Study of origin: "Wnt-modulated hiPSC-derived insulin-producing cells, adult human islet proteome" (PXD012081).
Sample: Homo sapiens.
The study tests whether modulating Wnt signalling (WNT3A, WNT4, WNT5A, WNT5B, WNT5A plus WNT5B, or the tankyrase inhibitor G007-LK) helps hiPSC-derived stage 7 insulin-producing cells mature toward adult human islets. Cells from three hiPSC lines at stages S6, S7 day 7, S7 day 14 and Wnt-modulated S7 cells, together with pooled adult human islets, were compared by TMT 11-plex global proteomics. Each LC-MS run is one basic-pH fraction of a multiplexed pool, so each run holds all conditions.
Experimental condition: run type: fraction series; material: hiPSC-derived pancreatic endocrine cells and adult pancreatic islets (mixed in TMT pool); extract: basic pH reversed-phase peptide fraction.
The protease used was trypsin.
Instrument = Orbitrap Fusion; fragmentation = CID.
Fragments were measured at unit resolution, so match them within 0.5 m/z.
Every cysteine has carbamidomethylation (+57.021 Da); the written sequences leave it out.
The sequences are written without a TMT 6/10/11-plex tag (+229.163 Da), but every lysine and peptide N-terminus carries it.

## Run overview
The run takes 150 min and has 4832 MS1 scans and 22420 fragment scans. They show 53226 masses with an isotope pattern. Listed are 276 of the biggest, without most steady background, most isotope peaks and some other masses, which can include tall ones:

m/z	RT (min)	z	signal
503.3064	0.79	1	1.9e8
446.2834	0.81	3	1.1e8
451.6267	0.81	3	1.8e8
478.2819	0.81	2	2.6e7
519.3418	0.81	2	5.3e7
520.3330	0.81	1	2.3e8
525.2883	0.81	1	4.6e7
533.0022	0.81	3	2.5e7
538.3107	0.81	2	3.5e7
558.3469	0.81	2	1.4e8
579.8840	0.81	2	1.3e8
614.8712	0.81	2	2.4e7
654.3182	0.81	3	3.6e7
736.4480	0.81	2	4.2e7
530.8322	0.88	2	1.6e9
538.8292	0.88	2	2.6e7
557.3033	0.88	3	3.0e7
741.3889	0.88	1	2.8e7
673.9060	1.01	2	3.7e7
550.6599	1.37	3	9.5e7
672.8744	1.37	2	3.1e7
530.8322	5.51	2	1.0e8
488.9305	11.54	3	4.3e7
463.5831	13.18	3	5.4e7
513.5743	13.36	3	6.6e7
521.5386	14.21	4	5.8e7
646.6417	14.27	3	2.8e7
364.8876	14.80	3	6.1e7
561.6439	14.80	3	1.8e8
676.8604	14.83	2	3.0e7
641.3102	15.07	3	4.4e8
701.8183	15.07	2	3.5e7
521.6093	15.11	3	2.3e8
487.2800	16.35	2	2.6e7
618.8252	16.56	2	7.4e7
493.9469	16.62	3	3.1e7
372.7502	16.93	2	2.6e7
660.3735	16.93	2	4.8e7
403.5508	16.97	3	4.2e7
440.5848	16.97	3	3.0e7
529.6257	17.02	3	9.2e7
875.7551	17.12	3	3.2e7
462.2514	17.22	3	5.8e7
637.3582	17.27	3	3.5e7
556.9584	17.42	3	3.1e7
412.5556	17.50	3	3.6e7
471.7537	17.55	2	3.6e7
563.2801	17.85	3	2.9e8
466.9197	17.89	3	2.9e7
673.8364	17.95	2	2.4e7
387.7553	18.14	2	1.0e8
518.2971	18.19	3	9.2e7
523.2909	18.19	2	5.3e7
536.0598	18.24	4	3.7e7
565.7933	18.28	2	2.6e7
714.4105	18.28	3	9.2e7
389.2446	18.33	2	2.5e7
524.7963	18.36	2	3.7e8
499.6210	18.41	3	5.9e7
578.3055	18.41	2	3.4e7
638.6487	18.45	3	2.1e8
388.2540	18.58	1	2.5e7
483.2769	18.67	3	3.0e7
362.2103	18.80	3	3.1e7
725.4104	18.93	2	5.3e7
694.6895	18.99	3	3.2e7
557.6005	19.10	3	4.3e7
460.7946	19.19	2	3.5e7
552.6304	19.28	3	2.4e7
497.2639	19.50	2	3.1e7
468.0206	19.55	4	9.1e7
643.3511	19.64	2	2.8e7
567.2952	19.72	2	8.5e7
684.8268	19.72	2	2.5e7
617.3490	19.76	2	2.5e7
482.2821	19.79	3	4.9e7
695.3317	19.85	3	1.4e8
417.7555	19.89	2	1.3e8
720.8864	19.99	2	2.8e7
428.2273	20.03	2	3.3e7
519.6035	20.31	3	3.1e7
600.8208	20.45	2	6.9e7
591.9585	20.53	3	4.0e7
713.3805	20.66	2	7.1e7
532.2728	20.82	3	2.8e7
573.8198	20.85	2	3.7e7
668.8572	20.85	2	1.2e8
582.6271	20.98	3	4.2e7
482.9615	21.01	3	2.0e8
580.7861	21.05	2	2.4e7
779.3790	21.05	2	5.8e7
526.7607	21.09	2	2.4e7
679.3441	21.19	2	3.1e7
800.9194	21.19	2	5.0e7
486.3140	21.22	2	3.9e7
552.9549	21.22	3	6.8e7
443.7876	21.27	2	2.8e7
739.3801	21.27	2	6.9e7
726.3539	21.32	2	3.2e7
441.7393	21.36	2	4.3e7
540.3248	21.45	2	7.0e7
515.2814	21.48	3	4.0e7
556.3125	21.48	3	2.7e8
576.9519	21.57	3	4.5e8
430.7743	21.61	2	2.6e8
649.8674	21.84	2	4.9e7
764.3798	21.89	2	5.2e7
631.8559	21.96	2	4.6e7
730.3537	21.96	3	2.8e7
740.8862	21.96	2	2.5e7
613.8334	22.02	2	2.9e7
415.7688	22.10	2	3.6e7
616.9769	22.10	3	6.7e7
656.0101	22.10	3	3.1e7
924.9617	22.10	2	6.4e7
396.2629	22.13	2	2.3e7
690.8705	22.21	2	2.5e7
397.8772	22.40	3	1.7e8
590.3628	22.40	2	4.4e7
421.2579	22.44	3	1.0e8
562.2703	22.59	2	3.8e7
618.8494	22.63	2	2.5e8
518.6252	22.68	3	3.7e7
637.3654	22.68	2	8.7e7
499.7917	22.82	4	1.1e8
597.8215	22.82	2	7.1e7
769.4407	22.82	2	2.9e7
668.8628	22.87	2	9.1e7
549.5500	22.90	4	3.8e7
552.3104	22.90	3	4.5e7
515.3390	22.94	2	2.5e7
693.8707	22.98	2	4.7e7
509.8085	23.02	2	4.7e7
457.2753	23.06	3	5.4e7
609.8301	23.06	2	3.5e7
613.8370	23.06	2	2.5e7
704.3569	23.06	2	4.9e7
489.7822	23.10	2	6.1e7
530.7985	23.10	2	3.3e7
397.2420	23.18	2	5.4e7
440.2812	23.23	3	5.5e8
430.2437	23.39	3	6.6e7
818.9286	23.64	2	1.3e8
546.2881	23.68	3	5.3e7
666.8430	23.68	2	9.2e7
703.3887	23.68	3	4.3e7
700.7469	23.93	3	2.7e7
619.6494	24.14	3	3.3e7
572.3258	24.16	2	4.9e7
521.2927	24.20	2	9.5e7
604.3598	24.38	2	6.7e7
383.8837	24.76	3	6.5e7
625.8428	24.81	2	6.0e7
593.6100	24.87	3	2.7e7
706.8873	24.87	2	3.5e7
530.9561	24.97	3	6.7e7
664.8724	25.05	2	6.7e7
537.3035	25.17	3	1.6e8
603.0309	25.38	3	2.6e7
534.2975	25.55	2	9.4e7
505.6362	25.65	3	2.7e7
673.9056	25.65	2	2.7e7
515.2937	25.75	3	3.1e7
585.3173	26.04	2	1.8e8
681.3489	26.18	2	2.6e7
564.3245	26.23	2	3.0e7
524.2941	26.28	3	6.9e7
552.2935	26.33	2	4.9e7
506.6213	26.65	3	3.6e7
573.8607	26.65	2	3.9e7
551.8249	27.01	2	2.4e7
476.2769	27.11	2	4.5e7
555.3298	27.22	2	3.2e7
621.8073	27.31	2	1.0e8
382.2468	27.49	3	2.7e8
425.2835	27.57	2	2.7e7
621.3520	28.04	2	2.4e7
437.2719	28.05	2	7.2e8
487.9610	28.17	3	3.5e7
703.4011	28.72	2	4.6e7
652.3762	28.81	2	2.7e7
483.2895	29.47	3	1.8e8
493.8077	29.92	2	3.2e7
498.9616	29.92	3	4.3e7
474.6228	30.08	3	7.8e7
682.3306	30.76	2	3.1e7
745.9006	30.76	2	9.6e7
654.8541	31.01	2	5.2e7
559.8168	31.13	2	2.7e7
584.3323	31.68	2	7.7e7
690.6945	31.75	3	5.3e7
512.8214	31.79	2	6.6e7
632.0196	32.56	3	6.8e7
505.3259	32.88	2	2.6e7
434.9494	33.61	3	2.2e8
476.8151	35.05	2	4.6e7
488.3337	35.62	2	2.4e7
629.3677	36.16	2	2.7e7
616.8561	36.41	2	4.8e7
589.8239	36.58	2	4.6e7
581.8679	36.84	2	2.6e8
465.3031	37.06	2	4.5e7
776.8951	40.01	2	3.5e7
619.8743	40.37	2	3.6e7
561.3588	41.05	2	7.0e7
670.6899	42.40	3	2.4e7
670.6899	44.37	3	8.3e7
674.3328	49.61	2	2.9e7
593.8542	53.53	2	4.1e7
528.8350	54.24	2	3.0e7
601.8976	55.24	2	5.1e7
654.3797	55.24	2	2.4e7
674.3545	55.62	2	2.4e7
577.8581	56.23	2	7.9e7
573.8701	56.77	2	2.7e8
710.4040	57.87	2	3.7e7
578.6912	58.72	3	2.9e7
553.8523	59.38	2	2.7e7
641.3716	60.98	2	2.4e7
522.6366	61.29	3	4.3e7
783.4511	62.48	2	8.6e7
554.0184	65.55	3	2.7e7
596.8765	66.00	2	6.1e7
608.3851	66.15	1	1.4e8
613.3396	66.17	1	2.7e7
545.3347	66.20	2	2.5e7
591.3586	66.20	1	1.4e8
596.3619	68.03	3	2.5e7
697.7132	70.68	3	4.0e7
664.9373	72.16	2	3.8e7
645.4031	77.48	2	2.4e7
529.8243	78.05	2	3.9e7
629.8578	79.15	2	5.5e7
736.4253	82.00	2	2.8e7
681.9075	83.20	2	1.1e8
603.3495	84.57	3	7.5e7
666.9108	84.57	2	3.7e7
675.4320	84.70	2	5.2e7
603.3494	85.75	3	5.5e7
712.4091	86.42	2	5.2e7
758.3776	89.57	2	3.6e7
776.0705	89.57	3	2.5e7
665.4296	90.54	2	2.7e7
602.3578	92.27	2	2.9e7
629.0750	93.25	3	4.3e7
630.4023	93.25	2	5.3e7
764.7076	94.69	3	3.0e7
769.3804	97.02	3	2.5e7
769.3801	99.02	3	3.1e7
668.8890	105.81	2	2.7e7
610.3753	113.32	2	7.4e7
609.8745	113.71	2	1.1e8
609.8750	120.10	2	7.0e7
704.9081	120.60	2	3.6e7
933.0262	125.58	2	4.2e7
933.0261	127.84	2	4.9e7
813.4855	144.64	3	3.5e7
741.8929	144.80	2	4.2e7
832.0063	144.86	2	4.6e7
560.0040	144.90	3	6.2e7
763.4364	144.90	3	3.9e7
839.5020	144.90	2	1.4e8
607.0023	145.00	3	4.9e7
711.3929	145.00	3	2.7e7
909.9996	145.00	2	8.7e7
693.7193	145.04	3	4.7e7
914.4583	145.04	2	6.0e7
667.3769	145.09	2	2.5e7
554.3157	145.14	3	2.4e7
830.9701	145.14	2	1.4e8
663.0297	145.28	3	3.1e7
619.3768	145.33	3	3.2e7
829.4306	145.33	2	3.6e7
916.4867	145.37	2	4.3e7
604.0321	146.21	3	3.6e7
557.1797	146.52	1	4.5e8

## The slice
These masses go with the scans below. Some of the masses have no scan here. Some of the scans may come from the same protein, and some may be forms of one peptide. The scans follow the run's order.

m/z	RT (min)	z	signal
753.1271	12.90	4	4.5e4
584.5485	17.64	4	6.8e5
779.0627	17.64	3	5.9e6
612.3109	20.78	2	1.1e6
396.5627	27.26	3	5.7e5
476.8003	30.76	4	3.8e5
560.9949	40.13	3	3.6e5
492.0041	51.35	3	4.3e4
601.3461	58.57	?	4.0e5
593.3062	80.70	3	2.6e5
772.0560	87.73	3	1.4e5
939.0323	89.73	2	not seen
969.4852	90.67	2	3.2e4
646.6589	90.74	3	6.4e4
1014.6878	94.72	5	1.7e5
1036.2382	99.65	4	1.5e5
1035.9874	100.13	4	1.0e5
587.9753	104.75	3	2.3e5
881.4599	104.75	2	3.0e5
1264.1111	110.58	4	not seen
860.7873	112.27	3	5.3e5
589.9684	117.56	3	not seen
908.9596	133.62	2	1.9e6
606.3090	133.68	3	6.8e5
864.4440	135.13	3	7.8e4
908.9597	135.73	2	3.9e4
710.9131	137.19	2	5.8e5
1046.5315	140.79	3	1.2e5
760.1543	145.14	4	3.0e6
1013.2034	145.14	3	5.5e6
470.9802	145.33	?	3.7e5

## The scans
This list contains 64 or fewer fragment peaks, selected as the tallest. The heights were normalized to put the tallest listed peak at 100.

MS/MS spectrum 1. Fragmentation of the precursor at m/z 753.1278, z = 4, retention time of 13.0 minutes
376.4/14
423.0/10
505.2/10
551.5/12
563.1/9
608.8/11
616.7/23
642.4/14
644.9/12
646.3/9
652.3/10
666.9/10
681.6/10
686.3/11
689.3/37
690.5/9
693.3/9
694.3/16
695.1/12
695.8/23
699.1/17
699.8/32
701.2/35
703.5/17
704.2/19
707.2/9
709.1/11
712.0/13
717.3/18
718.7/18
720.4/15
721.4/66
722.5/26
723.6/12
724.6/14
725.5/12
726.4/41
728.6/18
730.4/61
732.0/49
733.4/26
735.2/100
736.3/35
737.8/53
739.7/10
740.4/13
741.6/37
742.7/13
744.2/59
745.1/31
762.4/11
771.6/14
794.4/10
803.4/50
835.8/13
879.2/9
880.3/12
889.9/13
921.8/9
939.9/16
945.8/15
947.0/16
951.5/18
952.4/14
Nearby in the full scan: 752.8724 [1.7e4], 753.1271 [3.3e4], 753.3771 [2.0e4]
Possible peptides:
#1 KQEEEEGTTDTATSSSNNHEK: 0.99
Explained peaks:
b(10)^2	803.4
b(13)^2	939.9
y(1)	376.4
y(3)	642.4
y(15)^2 or b(12)^2	889.9
b(7)^2	644.9
b(3)^2	423.0
y(2)	505.2
y(10)^2	652.3

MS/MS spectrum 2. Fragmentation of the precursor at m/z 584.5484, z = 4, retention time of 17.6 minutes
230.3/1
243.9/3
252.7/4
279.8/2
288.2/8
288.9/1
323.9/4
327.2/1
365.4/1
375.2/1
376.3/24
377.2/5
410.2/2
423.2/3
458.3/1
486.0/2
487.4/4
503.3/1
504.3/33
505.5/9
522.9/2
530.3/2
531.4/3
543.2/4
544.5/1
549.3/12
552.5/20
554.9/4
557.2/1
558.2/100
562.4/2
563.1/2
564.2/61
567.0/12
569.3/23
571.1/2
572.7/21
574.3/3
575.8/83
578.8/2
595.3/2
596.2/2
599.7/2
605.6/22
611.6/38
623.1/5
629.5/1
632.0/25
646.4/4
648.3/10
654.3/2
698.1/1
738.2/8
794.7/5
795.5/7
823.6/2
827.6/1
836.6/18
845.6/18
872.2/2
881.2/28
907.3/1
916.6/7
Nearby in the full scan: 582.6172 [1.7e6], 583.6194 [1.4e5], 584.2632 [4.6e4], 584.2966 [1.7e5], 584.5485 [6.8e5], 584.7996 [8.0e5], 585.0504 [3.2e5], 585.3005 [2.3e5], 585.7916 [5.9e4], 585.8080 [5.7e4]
Possible peptides:
#1 ERNTDQASMPDNTAAQK: 0.99
Explained peaks:
y(3)	575.8
y(2)	504.3
b(14)^2	881.2
b(9)^2	632.0
y(1)	376.3
b(13)^2 or b(5)	845.6
b(13)-18^2	836.6
y(2) M+1	505.5
b(11)^2	738.2
b(15)^2	916.6
y(1) M+1	377.2
y(4)^2	323.9
b(7)^2	522.9

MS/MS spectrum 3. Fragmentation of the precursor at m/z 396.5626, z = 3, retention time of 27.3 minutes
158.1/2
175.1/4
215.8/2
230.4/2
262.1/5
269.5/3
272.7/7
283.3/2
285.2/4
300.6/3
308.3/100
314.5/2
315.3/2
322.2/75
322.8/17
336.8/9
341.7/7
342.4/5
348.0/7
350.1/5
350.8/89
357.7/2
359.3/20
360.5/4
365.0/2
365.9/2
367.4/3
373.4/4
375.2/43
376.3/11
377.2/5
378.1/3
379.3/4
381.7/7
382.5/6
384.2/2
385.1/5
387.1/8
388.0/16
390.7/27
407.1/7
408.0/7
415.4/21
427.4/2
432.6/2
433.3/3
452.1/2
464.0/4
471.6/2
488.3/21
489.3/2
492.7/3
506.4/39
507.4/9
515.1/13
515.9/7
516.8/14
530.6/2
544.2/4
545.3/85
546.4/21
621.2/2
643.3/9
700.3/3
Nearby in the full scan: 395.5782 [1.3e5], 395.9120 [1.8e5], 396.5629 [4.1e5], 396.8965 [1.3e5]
Possible peptides:
#1 EFHGIISR: 0.99
Explained peaks:
b(4)^2	350.8
y(5)	545.3
b(3)^2	322.2
y(3)	375.2
b(2)	506.4
prec-18^3	390.7
y(7)^2	415.4
y(4)	488.3
y(5) M+1	546.4
b(1)	359.3
y(3) M+1	376.3
b(3)	643.3
y(2)	262.1
y(1)	175.1
b(4)	700.3
y(4) M+1	489.3

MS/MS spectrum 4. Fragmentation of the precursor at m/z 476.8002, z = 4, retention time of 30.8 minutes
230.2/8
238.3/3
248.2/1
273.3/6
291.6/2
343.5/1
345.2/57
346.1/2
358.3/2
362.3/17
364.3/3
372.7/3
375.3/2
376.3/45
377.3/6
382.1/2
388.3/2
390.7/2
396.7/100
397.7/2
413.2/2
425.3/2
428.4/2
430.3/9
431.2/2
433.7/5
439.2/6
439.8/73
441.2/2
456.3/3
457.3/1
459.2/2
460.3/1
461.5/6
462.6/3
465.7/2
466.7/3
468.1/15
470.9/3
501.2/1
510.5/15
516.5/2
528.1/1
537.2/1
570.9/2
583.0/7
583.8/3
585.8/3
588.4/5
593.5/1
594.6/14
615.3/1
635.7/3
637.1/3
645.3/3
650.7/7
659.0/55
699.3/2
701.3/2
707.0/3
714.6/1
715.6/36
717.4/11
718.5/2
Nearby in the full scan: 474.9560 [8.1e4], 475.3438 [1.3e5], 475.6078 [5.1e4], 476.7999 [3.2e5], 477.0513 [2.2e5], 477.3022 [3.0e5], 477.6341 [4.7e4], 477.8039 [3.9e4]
Possible peptides:
#1 RKEVTDEIVK: 0.99
Explained peaks:
b(6)^3	396.7
b(7)^3	439.8
b(7)^2	659.0
y(1)	376.3
b(8)^2 or a(2)	715.6
b(9)^3	510.5
b(6)^2	594.6
y(4)	717.4
y(1) M+1	377.3
y(3)	588.4
y(4) M+1	718.5

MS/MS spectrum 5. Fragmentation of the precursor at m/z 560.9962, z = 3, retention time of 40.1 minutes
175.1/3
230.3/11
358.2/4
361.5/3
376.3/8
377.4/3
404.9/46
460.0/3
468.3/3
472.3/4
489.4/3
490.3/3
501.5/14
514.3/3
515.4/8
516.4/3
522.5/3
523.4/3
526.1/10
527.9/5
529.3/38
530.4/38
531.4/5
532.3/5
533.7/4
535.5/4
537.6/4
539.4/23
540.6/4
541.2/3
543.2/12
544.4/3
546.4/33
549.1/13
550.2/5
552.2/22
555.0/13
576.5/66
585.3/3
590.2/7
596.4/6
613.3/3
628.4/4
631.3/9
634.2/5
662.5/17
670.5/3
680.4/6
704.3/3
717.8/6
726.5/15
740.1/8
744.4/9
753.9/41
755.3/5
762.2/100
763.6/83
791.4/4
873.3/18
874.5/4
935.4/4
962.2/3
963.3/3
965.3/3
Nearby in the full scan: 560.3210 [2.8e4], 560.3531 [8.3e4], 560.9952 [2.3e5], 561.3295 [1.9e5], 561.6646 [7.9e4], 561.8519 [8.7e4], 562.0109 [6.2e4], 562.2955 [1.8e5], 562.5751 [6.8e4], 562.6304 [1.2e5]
Possible peptides:
#1 QGDTIEYLKR: 0.99
Explained peaks:
y(7)^2	576.5
y(4)^2	404.9
b(9)^2	753.9
b(6)	873.3
y(9)^2	662.5
b(5)-18	726.5
prec-18^3	555.0
y(6)^2	526.1
b(4)	631.3
b(5)	744.4
y(2)-17	515.4
b(1)	358.2
y(3)-17	628.4
y(1)	175.1
y(2)-17 M+1	516.4
y(2)-18	514.3
b(4)-18	613.3

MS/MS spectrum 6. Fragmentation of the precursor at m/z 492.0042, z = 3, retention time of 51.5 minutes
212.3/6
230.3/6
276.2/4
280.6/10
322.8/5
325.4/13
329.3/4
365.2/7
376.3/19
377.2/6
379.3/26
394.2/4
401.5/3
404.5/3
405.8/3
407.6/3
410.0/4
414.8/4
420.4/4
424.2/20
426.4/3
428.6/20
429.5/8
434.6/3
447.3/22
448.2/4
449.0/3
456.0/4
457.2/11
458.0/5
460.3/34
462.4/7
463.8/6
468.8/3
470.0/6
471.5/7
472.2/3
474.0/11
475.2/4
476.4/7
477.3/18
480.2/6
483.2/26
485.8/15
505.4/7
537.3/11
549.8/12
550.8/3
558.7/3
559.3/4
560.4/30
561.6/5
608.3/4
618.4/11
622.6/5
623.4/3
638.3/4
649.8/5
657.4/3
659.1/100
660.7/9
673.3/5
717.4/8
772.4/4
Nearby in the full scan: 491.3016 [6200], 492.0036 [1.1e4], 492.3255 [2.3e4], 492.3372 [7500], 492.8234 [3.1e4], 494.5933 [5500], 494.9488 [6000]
Possible peptides:
#1 KVAVELK: 0.50
#2 VLGKIEK: 0.05
Explained peaks, assuming the first:
b(3)^2	379.3
b(4)^2	428.6
y(1)	376.3
b(6)^2	549.8
y(3)	618.4
y(4)	717.4
y(1) M+1	377.2

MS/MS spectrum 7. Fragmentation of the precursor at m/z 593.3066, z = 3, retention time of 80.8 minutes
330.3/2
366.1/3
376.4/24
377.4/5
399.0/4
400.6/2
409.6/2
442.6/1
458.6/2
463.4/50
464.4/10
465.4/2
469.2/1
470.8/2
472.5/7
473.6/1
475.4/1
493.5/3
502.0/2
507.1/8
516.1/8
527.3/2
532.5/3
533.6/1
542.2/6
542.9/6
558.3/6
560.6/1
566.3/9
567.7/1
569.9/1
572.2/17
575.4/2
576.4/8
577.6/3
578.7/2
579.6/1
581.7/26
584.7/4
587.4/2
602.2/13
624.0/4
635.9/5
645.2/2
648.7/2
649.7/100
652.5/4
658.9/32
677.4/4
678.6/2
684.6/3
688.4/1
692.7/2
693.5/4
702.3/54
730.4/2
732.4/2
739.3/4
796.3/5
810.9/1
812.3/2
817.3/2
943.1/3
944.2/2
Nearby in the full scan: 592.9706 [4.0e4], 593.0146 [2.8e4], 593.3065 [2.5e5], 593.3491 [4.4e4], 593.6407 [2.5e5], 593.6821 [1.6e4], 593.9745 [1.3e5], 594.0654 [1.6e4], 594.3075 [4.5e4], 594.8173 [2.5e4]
Possible peptides:
#1 QCMM[+15.9949]FSATLSK: 0.65
#2 QCM[+15.9949]MFSATLSK: 0.30
Explained peaks, assuming the first:
b(9)-18^2 or b(3)	649.7
b(10)^2	702.3
y(2)	463.4
y(1)	376.4
b(8)^2	602.2
y(2) M+1	464.4
b(6)-18^2	507.1
y(3)	576.4
b(4)	796.3
y(1) M+1	377.4
y(4)	677.4
y(3) M+1	577.6

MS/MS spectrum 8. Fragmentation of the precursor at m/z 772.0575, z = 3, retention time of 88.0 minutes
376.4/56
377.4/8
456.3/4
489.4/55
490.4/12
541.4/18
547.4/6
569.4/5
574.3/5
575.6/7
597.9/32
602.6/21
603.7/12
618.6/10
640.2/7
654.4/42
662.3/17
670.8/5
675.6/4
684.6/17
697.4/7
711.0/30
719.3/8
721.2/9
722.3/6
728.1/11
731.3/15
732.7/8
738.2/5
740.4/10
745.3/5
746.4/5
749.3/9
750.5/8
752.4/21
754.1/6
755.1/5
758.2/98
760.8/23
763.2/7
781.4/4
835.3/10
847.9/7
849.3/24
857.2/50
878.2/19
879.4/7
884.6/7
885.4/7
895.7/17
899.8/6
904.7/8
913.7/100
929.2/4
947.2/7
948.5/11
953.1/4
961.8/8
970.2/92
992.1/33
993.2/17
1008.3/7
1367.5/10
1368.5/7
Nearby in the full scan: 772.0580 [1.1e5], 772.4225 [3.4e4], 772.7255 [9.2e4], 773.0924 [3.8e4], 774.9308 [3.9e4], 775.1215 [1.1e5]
Possible peptides:
#1 ASM[+15.9949]DVENPDYSEEILK: 0.99
Explained peaks:
b(14)^2	913.7
b(15)^2	970.2
y(1)	376.4
y(2)	489.4
b(13)^2	857.2
b(7)	992.1
y(3) or b(9)^2	602.6
b(6)	878.2
b(10)^2	684.6
y(9)^2	662.3
b(7) M+1	993.2
y(4) or b(5)-18	731.3
y(2) M+1	490.4
b(11)^2	728.1
b(10)	1367.5
b(5)	749.3
y(1) M+1	377.4
b(10) M+1	1368.5
b(6) M+1	879.4
b(13)-18^2	847.9

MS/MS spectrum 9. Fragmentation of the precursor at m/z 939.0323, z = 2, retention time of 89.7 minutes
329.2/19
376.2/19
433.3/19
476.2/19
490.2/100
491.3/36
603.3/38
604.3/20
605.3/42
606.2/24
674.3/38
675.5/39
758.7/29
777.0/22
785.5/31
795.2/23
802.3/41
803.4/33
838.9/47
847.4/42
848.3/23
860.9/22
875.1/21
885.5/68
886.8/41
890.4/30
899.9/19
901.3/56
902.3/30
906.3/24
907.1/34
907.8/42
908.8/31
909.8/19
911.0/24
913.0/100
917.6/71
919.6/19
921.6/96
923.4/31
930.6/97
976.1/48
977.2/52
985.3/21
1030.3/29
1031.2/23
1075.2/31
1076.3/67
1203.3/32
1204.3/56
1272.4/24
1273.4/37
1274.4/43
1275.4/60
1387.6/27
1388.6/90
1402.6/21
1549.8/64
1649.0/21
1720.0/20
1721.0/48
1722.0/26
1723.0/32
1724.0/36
Possible peptides:
#1 VFENQEVQAIGGK: 0.99
Explained peaks:
y(3)	490.2
y(7)	901.3
b(3)	605.3
b(5)	847.4
y(6)	802.3
y(5)	674.3
y(4)	603.3
y(3) M+1	491.3
y(7) M+1	902.3
b(10)	1387.6
y(10)	1272.4
b(5) M+1	848.3
y(4) M+1	604.3
y(1)	376.2
b(1)	329.2
y(2)	433.3
b(2)	476.2

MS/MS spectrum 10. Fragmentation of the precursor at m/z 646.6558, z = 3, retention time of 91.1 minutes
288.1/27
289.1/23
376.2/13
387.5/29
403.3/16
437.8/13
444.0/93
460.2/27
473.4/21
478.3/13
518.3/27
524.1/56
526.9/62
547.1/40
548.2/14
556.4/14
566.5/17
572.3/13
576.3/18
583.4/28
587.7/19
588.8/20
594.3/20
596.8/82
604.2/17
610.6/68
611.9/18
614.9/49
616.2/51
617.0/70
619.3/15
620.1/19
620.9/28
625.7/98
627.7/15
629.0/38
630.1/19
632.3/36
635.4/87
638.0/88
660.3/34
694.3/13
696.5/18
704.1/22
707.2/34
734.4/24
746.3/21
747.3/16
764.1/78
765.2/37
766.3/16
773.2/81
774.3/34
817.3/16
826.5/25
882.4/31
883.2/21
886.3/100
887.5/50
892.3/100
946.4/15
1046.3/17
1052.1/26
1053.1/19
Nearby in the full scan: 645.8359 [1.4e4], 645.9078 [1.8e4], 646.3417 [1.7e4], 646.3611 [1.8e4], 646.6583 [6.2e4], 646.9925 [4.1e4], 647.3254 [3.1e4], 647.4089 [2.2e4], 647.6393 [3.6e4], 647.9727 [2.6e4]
Possible peptides:
#1 TSLELLCQGCSGDIR: 0.90
Explained peaks:
b(6)	886.3
y(8)	892.3
b(5)	773.2
y(7)	764.1
y(9)^2	526.9
b(7)^2	524.1
b(9)^2	616.2
y(5)	547.1
y(7) M+1	765.2
b(4)	660.3
b(5) M+1	774.3
y(6)	707.2
b(14)^2	882.4
y(10)^2	583.4
y(4)	460.2
y(2)	288.1
y(12)^2	704.1
b(8)^2	587.7
b(10)^2	696.5
b(7)	1046.3
y(5) M+1	548.2

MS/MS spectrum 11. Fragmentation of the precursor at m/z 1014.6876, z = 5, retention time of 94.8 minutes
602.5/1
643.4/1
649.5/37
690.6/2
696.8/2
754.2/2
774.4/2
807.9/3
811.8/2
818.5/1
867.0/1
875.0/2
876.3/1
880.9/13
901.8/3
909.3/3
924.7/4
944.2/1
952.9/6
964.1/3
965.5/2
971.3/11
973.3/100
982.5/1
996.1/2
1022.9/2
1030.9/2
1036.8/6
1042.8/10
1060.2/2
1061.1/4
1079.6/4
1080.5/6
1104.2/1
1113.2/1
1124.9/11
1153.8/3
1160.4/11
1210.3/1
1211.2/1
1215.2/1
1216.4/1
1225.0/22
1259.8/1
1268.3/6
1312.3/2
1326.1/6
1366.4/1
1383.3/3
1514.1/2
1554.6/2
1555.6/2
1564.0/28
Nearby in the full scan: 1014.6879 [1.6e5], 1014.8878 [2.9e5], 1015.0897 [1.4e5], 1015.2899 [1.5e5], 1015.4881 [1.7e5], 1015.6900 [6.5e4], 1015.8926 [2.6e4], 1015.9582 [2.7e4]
Possible peptides:
#1 AVSDWIDEQEKGSSEQAESDNM[+15.9949]DVPPEDDSKEGAGEQK: 0.98
Explained peaks:
y(14)^2	973.3
b(18)^2	1225.0
b(11)^2	880.9
b(17)^2	1160.4
b(16)^2	1124.9
y(13)^2	924.7
y(17)^2	1153.8
y(20)^3	875.0
y(4)	690.6

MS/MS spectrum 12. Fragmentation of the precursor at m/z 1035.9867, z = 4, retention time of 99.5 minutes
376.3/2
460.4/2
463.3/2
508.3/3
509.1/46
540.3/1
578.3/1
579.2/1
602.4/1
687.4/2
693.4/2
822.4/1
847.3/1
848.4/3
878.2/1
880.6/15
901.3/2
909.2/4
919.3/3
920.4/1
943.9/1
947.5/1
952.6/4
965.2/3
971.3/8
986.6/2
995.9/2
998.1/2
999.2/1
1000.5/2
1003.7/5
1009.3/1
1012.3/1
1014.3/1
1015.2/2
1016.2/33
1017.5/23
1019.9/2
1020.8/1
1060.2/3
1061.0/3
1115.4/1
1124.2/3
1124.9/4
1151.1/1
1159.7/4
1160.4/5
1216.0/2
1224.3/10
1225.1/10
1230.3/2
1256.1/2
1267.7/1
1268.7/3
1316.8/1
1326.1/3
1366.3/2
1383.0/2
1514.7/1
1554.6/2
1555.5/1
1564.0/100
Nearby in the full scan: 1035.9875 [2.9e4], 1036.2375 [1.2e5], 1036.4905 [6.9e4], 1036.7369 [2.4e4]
Compared with scan 11, the neutral mass is about 928.48 Da lighter. Recurring here: that scan's b(11)^2, b(16)^2, b(17)^2 and b(18)^2.
Possible peptides:
#1 AVSDWIDEQEKGSSEQAESDNM[+15.9949]DVPPEDDSK: 0.99
Explained peaks:
y(7)^2 or b(7)^2	509.1
y(7) or b(7)	1016.2
b(11)^2	880.6
b(18)^2	1225.1
b(17)^2	1160.4
b(16)^2	1124.9
b(13)^2	952.6
b(15)^2	1060.2
y(6)	919.3
b(14)^2	995.9
y(2)	463.3
y(4)	693.4
b(21)^2	1383.0
y(6) M+1	920.4

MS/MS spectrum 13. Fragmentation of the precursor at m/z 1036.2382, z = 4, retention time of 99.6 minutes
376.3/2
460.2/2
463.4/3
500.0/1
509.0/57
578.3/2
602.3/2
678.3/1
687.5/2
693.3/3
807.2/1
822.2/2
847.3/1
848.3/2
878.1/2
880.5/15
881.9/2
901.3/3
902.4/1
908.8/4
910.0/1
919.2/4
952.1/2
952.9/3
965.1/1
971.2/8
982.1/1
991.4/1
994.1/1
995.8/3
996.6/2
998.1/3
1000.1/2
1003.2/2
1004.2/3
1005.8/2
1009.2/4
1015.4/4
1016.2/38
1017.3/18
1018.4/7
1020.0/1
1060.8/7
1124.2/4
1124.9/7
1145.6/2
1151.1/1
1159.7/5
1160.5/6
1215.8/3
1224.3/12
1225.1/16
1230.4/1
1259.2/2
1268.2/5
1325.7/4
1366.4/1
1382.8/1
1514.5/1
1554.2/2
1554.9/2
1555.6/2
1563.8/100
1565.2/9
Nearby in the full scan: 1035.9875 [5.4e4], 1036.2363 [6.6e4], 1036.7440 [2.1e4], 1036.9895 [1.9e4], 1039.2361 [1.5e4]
Possible peptides:
#1 AVSDWIDEQEKGSSEQAESDNM[+15.9949]DVPPEDDSK as its M+1 isotope: 0.85
Explained peaks:
y(7)^2 or b(7)^2	509.0
y(7) or b(7)	1016.2
b(11)^2	880.5
b(18)^2	1224.3
b(15)^2	1060.8
b(17)^2	1159.7
b(19)^2	1268.2
b(20)^2	1325.7
b(12)^2	908.8
y(6)	919.2
y(4)	693.3
b(14)^2	995.8
b(13)^2	952.1

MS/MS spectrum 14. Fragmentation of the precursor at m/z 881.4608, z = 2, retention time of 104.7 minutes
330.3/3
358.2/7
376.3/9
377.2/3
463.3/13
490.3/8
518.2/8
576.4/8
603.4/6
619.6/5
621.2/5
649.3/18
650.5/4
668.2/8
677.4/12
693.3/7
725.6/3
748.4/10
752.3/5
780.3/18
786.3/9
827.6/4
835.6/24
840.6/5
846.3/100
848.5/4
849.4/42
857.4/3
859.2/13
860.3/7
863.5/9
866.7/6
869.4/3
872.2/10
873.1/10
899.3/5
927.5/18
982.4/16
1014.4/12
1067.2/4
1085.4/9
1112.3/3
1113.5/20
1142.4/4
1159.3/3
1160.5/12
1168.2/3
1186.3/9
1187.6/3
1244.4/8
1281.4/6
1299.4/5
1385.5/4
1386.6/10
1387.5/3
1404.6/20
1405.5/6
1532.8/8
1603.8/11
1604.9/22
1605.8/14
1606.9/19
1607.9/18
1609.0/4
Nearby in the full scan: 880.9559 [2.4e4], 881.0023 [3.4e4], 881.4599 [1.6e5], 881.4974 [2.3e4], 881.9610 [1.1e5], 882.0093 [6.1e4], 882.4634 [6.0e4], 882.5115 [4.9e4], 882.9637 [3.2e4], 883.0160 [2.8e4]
Possible peptides:
#1 QCMMFSATLSK: 0.99
Explained peaks:
y(6)	835.6
y(10)	1404.6
y(8)	1113.5
b(4)	780.3
b(3)	649.3
b(5)	927.5
y(7)	982.4
y(2)	463.3
b(6)	1014.4
y(4)	677.4
prec-18^2	872.2
y(5)	748.4
b(10)	1386.6
b(7)	1085.4
b(8)	1186.3
y(1)	376.3
y(3)	576.4
a(2)	490.3
b(2)	518.2
y(10) M+1	1405.5
a(5)	899.3
b(9)	1299.4
a(3)	621.2
a(4)	752.3
b(3) M+1	650.5
y(1) M+1	377.2
a(1)	330.3

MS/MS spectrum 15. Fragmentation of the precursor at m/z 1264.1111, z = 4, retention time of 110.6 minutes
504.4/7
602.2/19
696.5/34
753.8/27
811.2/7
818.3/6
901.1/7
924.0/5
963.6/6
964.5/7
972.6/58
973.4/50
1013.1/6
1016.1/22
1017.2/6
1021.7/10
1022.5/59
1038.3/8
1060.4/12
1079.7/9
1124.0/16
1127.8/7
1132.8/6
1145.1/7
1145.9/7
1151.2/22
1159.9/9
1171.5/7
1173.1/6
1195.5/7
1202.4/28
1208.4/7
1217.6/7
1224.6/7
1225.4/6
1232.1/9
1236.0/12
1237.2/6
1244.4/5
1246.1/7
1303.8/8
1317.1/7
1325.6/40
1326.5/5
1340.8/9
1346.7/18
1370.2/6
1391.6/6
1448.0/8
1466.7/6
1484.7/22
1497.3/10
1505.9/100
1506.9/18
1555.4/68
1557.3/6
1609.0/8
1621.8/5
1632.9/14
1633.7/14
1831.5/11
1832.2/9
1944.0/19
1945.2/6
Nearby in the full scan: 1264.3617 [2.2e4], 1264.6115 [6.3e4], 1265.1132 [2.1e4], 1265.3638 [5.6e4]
Possible peptides:
#1 AVSDWIDEQEKGSSEQAESDNMDVPPEDDSKEGAGEQK: 0.99
Explained peaks:
b(23)^2	1505.9
b(24)^2	1555.4
y(15)^2	1022.5
b(20)^2	1325.6
y(9)^2	696.5
y(18)^2	1202.4
y(10)^2	753.8
b(17)-18^2	1151.2
y(34)^3	1484.7
b(4)	602.2
y(31)^3	1346.7
b(15)^2	1060.4
b(29)^2	1831.5
y(31)-18^3	1340.8
b(17)^2	1159.9
y(20)^2 or y(30)^3	1303.8
b(22)^2	1448.0
y(2)	504.4
b(18)^2	1224.6
y(9)	1391.6
y(6)	818.3
y(11)	1621.8

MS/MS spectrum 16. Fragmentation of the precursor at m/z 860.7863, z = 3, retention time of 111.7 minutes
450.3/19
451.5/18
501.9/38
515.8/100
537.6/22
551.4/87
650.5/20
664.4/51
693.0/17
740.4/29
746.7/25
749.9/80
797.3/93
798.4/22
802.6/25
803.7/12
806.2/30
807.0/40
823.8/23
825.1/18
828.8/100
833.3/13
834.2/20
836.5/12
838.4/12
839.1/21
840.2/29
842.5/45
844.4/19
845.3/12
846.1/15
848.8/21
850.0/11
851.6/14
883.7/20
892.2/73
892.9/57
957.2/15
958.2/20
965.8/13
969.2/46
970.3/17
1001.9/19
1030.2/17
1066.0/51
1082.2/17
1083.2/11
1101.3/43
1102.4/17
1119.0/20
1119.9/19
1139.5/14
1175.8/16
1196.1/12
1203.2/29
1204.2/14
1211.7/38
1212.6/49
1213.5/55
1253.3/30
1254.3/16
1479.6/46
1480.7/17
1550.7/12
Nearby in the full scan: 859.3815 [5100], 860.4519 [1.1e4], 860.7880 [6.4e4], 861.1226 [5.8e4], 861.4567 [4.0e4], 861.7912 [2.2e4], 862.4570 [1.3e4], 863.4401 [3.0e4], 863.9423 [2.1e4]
Possible peptides:
#1 LSKNEAPEGNLGDFAEFQR: 0.99
Explained peaks:
b(5)^2	515.8
y(6)	797.3
b(6)^2	551.4
b(10)^2	749.9
b(13)^2	892.2
b(8)^2	664.4
b(16)^2	1066.0
y(13)	1479.6
y(8)	969.2
b(6)	1101.3
b(11)^2	806.2
y(11)	1253.3
y(13)^2	740.4
y(15)^2	840.2
y(18)^3	746.7
y(6) M+1	798.4
b(15)^2	1001.9
y(3)	450.3
y(13) M+1	1480.7
y(9)	1082.2
b(9)^2	693.0
b(6) M+1	1102.4
y(8) M+1	970.3
y(11) M+1	1254.3
b(17)^2	1139.5
b(14)^2	965.8
y(9) M+1	1083.2

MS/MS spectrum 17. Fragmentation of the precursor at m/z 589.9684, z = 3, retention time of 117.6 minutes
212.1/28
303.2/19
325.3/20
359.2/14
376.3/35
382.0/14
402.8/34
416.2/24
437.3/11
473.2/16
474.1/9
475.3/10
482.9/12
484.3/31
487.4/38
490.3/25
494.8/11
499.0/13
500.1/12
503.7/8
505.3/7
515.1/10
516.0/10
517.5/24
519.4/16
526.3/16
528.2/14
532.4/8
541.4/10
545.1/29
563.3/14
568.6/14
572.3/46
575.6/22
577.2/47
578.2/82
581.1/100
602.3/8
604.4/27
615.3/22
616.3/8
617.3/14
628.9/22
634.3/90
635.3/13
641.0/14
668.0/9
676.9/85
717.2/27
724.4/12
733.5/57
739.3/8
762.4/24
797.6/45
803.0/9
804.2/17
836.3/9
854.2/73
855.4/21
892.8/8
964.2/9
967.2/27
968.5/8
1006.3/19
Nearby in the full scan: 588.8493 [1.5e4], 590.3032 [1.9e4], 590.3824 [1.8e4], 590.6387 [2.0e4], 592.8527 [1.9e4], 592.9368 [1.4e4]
Possible peptides:
#1 MDQLSSDFQALQR: 0.90
Explained peaks:
b(10)^2	676.9
b(11)^2	733.5
b(8)^2	577.2
b(12)^2	797.6
y(4)	487.4
b(3)	604.4
b(4)	717.2
y(6)	762.4
y(3)	416.2
y(5)	615.3
b(7)	1006.3
y(2)	303.2
y(9)^2	526.3
y(6)^2	382.0
y(8)^2	482.9
b(6)-18^2	437.3
b(10)-18^2	668.0
b(7)^2	503.7
y(5) M+1	616.3

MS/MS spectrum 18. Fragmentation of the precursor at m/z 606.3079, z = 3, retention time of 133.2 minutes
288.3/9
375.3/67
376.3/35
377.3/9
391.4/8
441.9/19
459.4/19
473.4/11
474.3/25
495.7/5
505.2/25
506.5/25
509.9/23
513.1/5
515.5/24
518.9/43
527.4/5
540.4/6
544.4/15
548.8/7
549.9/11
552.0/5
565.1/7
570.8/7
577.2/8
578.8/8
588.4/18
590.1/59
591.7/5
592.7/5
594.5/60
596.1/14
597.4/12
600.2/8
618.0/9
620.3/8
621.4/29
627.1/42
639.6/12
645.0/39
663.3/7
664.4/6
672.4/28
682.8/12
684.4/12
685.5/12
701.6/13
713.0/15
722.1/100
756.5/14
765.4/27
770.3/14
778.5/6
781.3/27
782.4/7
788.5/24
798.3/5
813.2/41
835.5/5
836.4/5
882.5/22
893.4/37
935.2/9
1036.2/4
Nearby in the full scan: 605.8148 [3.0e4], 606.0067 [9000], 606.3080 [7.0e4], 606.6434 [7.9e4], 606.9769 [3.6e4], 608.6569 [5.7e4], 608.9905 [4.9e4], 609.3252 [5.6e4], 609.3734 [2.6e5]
Possible peptides:
#1 VADEGSFTCFVSIR: 0.99
Explained peaks:
b(11)^2	722.1
y(3)	375.3
b(9)-18^2	590.1
b(8)^2	518.9
b(13)-18^2	813.2
y(5)	621.4
b(10)^2	672.4
b(12)^2	765.4
y(6)	781.3
y(4)	474.3
y(8)^2 or b(3)	515.5
b(6)	788.5
b(8)-18^2	509.9
y(7)	882.5
b(7)-18^2	459.4
y(7)^2	441.9
b(11)-18^2	713.0
b(12)-18^2	756.5
y(9)-18^2	549.9
y(2)	288.3
y(6)^2	391.4
b(10)-18^2	663.3
y(6) M+1	782.4

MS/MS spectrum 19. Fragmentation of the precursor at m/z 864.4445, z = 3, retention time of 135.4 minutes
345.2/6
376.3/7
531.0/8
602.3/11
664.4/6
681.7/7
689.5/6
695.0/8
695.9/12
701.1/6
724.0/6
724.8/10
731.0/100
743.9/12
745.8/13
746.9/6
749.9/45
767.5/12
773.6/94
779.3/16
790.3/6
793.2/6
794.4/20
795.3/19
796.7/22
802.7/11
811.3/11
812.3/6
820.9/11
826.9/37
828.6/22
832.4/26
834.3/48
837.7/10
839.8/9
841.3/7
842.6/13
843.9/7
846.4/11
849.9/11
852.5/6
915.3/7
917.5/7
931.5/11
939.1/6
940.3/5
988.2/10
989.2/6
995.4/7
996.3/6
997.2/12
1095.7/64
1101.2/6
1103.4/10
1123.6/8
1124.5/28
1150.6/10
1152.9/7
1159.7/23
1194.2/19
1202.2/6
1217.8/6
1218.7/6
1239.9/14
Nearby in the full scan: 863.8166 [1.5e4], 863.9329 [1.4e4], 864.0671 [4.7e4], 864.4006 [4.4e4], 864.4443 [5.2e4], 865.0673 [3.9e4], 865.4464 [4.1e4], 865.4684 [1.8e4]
Possible peptides:
#1 DFPRGEESLETLEEQSAGVIR: 0.90
Explained peaks:
y(20)^3	749.9
y(20)^2	1124.5
b(11)^2	745.8
y(6)	602.3
b(12)^2	802.7
b(6) or b(14)^2	931.5
b(18)^2	1103.4
b(7)^2	531.0
b(1)	345.2

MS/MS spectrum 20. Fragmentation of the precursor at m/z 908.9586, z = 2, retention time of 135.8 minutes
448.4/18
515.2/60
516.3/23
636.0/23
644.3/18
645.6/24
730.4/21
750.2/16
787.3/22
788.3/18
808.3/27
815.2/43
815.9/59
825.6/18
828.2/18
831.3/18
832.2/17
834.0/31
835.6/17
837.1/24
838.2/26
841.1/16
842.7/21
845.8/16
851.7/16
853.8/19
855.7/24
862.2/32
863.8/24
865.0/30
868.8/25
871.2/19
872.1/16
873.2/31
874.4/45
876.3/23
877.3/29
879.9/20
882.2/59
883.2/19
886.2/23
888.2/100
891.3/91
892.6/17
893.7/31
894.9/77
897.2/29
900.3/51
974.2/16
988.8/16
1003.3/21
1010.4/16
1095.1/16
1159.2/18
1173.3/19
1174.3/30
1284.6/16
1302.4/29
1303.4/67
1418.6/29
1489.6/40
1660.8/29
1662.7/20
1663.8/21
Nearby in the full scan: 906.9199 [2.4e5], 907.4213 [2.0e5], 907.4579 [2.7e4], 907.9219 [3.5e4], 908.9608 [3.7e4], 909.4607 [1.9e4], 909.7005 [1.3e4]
Possible peptides:
#1 VADEGSFTCFVSIR: 0.90
Explained peaks:
b(3) or y(8)^2	515.2
y(7)	882.2
y(11)	1302.4
y(10)	1173.3
y(7) M+1	883.2
b(4)	644.3

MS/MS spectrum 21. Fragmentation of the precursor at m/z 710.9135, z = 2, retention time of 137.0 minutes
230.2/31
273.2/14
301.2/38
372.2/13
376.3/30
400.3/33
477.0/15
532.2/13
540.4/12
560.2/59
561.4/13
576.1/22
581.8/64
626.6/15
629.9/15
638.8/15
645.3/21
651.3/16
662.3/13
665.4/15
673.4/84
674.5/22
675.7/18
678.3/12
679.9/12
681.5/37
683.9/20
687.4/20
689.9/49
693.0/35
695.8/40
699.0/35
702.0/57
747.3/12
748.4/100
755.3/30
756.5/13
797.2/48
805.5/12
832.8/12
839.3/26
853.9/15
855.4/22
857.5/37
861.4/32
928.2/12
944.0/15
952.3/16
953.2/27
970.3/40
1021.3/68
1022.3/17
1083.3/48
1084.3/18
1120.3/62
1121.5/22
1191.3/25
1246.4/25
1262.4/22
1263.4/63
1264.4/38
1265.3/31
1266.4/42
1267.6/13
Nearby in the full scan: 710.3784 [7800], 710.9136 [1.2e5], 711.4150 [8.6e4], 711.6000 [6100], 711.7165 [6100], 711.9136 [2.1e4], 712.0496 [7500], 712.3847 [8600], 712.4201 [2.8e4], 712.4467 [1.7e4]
Possible peptides:
#1 AVCLPSILYR: 0.99
Explained peaks:
y(6)	748.4
b(4)	673.4
y(8)	1021.3
y(9)	1120.3
b(3)	560.2
prec-18^2	702.0
b(1)	301.2
b(6)	857.5
b(2)	400.3
y(7)	861.4
b(6)-18	839.3
y(9) M+1	1121.5
b(4) M+1	674.5
a(4)	645.3
y(8) M+1	1022.3
y(5)	651.3
a(1)	273.2
a(3)	532.2
a(2)	372.2
b(3) M+1	561.4

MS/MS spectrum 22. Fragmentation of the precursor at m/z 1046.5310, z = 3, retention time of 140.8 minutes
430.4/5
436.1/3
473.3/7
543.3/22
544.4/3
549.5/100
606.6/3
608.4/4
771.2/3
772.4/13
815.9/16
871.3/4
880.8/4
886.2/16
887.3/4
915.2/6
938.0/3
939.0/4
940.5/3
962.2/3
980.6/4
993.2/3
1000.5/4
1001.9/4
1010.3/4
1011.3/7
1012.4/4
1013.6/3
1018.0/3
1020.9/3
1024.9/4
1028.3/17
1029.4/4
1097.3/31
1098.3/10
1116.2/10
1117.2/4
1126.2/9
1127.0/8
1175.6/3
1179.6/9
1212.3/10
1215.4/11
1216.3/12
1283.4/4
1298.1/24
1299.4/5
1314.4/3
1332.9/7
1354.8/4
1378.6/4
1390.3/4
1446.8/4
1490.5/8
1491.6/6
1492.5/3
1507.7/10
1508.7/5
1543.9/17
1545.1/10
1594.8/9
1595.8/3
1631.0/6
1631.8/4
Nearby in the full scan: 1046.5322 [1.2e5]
Possible peptides:
#1 EALPMDTEVYESPYADPEEIRPK: 0.99
Explained peaks:
y(7)^2	549.5
y(7)	1097.3
y(20)^2	1298.1
b(3)	543.3
y(11)	1543.9
y(12)^2	815.9
b(6)	886.2
y(11)^2	772.4
b(9)	1215.4
y(8)	1212.3
b(8)	1116.2
b(11)	1507.7
y(7) M+1	1098.3
b(12)	1594.8
y(17)^2	1126.2
b(21)^2	1332.9
y(15)^2	1011.3
y(2)	473.3
b(11) M+1	1508.7
b(10)	1378.6
y(10)	1446.8
y(21)^2	1354.8
b(6) M+1	887.3
y(22)^2	1390.3
y(6)	1000.5
y(9)	1283.4
b(8) M+1	1117.2
b(5)	771.2
b(3) M+1	544.4
b(12) M+1	1595.8
b(16)^2	1020.9
y(5)^2	436.1

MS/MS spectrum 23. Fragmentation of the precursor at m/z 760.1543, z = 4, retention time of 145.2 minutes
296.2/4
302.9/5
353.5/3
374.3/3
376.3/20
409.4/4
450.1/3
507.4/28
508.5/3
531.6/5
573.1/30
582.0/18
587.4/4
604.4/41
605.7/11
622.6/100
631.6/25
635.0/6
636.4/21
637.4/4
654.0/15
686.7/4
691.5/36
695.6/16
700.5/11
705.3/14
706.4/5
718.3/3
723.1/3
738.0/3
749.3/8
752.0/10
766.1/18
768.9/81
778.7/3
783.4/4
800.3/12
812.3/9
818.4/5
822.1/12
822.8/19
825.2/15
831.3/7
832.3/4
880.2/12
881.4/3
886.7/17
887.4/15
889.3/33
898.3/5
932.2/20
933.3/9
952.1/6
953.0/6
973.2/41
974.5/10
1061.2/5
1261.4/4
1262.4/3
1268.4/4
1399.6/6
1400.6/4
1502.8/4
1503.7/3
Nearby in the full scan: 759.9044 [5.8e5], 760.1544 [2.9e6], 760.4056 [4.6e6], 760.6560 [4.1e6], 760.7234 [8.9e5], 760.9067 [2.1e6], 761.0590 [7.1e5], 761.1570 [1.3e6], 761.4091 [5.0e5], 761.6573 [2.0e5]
Possible peptides:
#1 NENPVDYTVQIPPSTTYAITPMK: 0.99
Explained peaks:
y(12)^2	768.9
y(3)	604.4
y(14)^2	889.3
y(2)	507.4
b(9)^2	631.6
y(1)	376.3
b(8)^2	582.0
b(10)^2	695.6
y(13)^2	825.2
y(4)	705.3
y(14)-18^2	880.2
b(12)^2	800.3
b(11)^2	752.0
y(3)^2	302.9
y(4) M+1	706.4
y(5)	818.4
b(11)	1502.8
b(5)	783.4
y(4)^2	353.5
b(11) M+1	1503.7
y(2) M+1	508.5

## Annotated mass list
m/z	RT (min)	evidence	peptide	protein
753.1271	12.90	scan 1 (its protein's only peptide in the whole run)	KQEEEEGTTDTATSSSNNHEK	PDZRN4 (rests on one peptide)
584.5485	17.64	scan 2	ERNTDQASMPDNTAAQK	MYH9 (or a close relative)
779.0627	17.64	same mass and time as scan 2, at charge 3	ERNTDQASMPDNTAAQK	MYH9 (or a close relative)
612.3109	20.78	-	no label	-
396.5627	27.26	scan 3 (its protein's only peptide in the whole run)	EFHGIISR	CHN2 (rests on one peptide)
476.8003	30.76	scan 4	RKEVTDEIVK	WARS1
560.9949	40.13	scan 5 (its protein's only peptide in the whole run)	QGDTIEYLKR	TMEM192 (rests on one peptide)
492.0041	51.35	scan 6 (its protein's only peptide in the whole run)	KVAVELK (only a guess)	MARF1, if the peptide is right (rests on one peptide)
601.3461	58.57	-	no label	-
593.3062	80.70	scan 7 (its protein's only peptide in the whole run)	QCMM[+15.9949]FSATLSK (site uncertain)	DDX39A (rests on one peptide)
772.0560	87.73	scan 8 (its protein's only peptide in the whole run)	ASM[+15.9949]DVENPDYSEEILK	UTP6 (rests on one peptide)
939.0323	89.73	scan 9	VFENQEVQAIGGK	RAD17
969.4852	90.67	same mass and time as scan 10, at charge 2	TSLELLCQGCSGDIR	RAD17
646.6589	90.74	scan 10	TSLELLCQGCSGDIR	RAD17
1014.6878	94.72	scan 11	AVSDWIDEQEKGSSEQAESDNM[+15.9949]DVPPEDDSKEGAGEQK	ILF3
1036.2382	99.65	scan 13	AVSDWIDEQEKGSSEQAESDNM[+15.9949]DVPPEDDSK as its M+1 isotope	ILF3
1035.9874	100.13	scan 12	AVSDWIDEQEKGSSEQAESDNM[+15.9949]DVPPEDDSK	ILF3
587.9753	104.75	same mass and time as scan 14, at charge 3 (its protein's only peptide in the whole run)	QCMMFSATLSK	DDX39A (rests on one peptide)
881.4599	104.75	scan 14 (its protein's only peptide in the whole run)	QCMMFSATLSK	DDX39A (rests on one peptide)
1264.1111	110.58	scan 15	AVSDWIDEQEKGSSEQAESDNMDVPPEDDSKEGAGEQK	ILF3
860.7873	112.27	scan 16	LSKNEAPEGNLGDFAEFQR	GTF3C4
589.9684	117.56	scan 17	MDQLSSDFQALQR	SYNE3
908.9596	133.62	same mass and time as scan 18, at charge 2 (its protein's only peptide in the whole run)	VADEGSFTCFVSIR	CD276 (rests on one peptide)
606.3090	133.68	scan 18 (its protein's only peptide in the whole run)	VADEGSFTCFVSIR	CD276 (rests on one peptide)
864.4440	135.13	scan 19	DFPRGEESLETLEEQSAGVIR	SYNE3
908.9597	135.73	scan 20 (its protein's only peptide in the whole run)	VADEGSFTCFVSIR	CD276 (rests on one peptide)
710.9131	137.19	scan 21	AVCLPSILYR	DICER1
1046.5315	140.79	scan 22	EALPMDTEVYESPYADPEEIRPK	SYK
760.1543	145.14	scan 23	NENPVDYTVQIPPSTTYAITPMK	ILF3
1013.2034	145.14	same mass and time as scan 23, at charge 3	NENPVDYTVQIPPSTTYAITPMK	ILF3
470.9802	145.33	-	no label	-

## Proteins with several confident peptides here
- Scans 9 and 10: 2 peptides of Cell cycle checkpoint protein RAD17 (RAD17, O75943). These scans cover residues 320-334 and 378-390 of its 681 residues.
- Scans 11, 12, 13, 15 and 23: 3 peptides of Interleukin enhancer-binding factor 3 (ILF3, Q12906). These scans cover residues 44-81 and 349-371 of its 894 residues.
- Scans 17 and 19: 2 peptides of Nesprin-3 (SYNE3, Q6ZMZ3). These scans cover residues 268-288 and 622-634 of its 975 residues.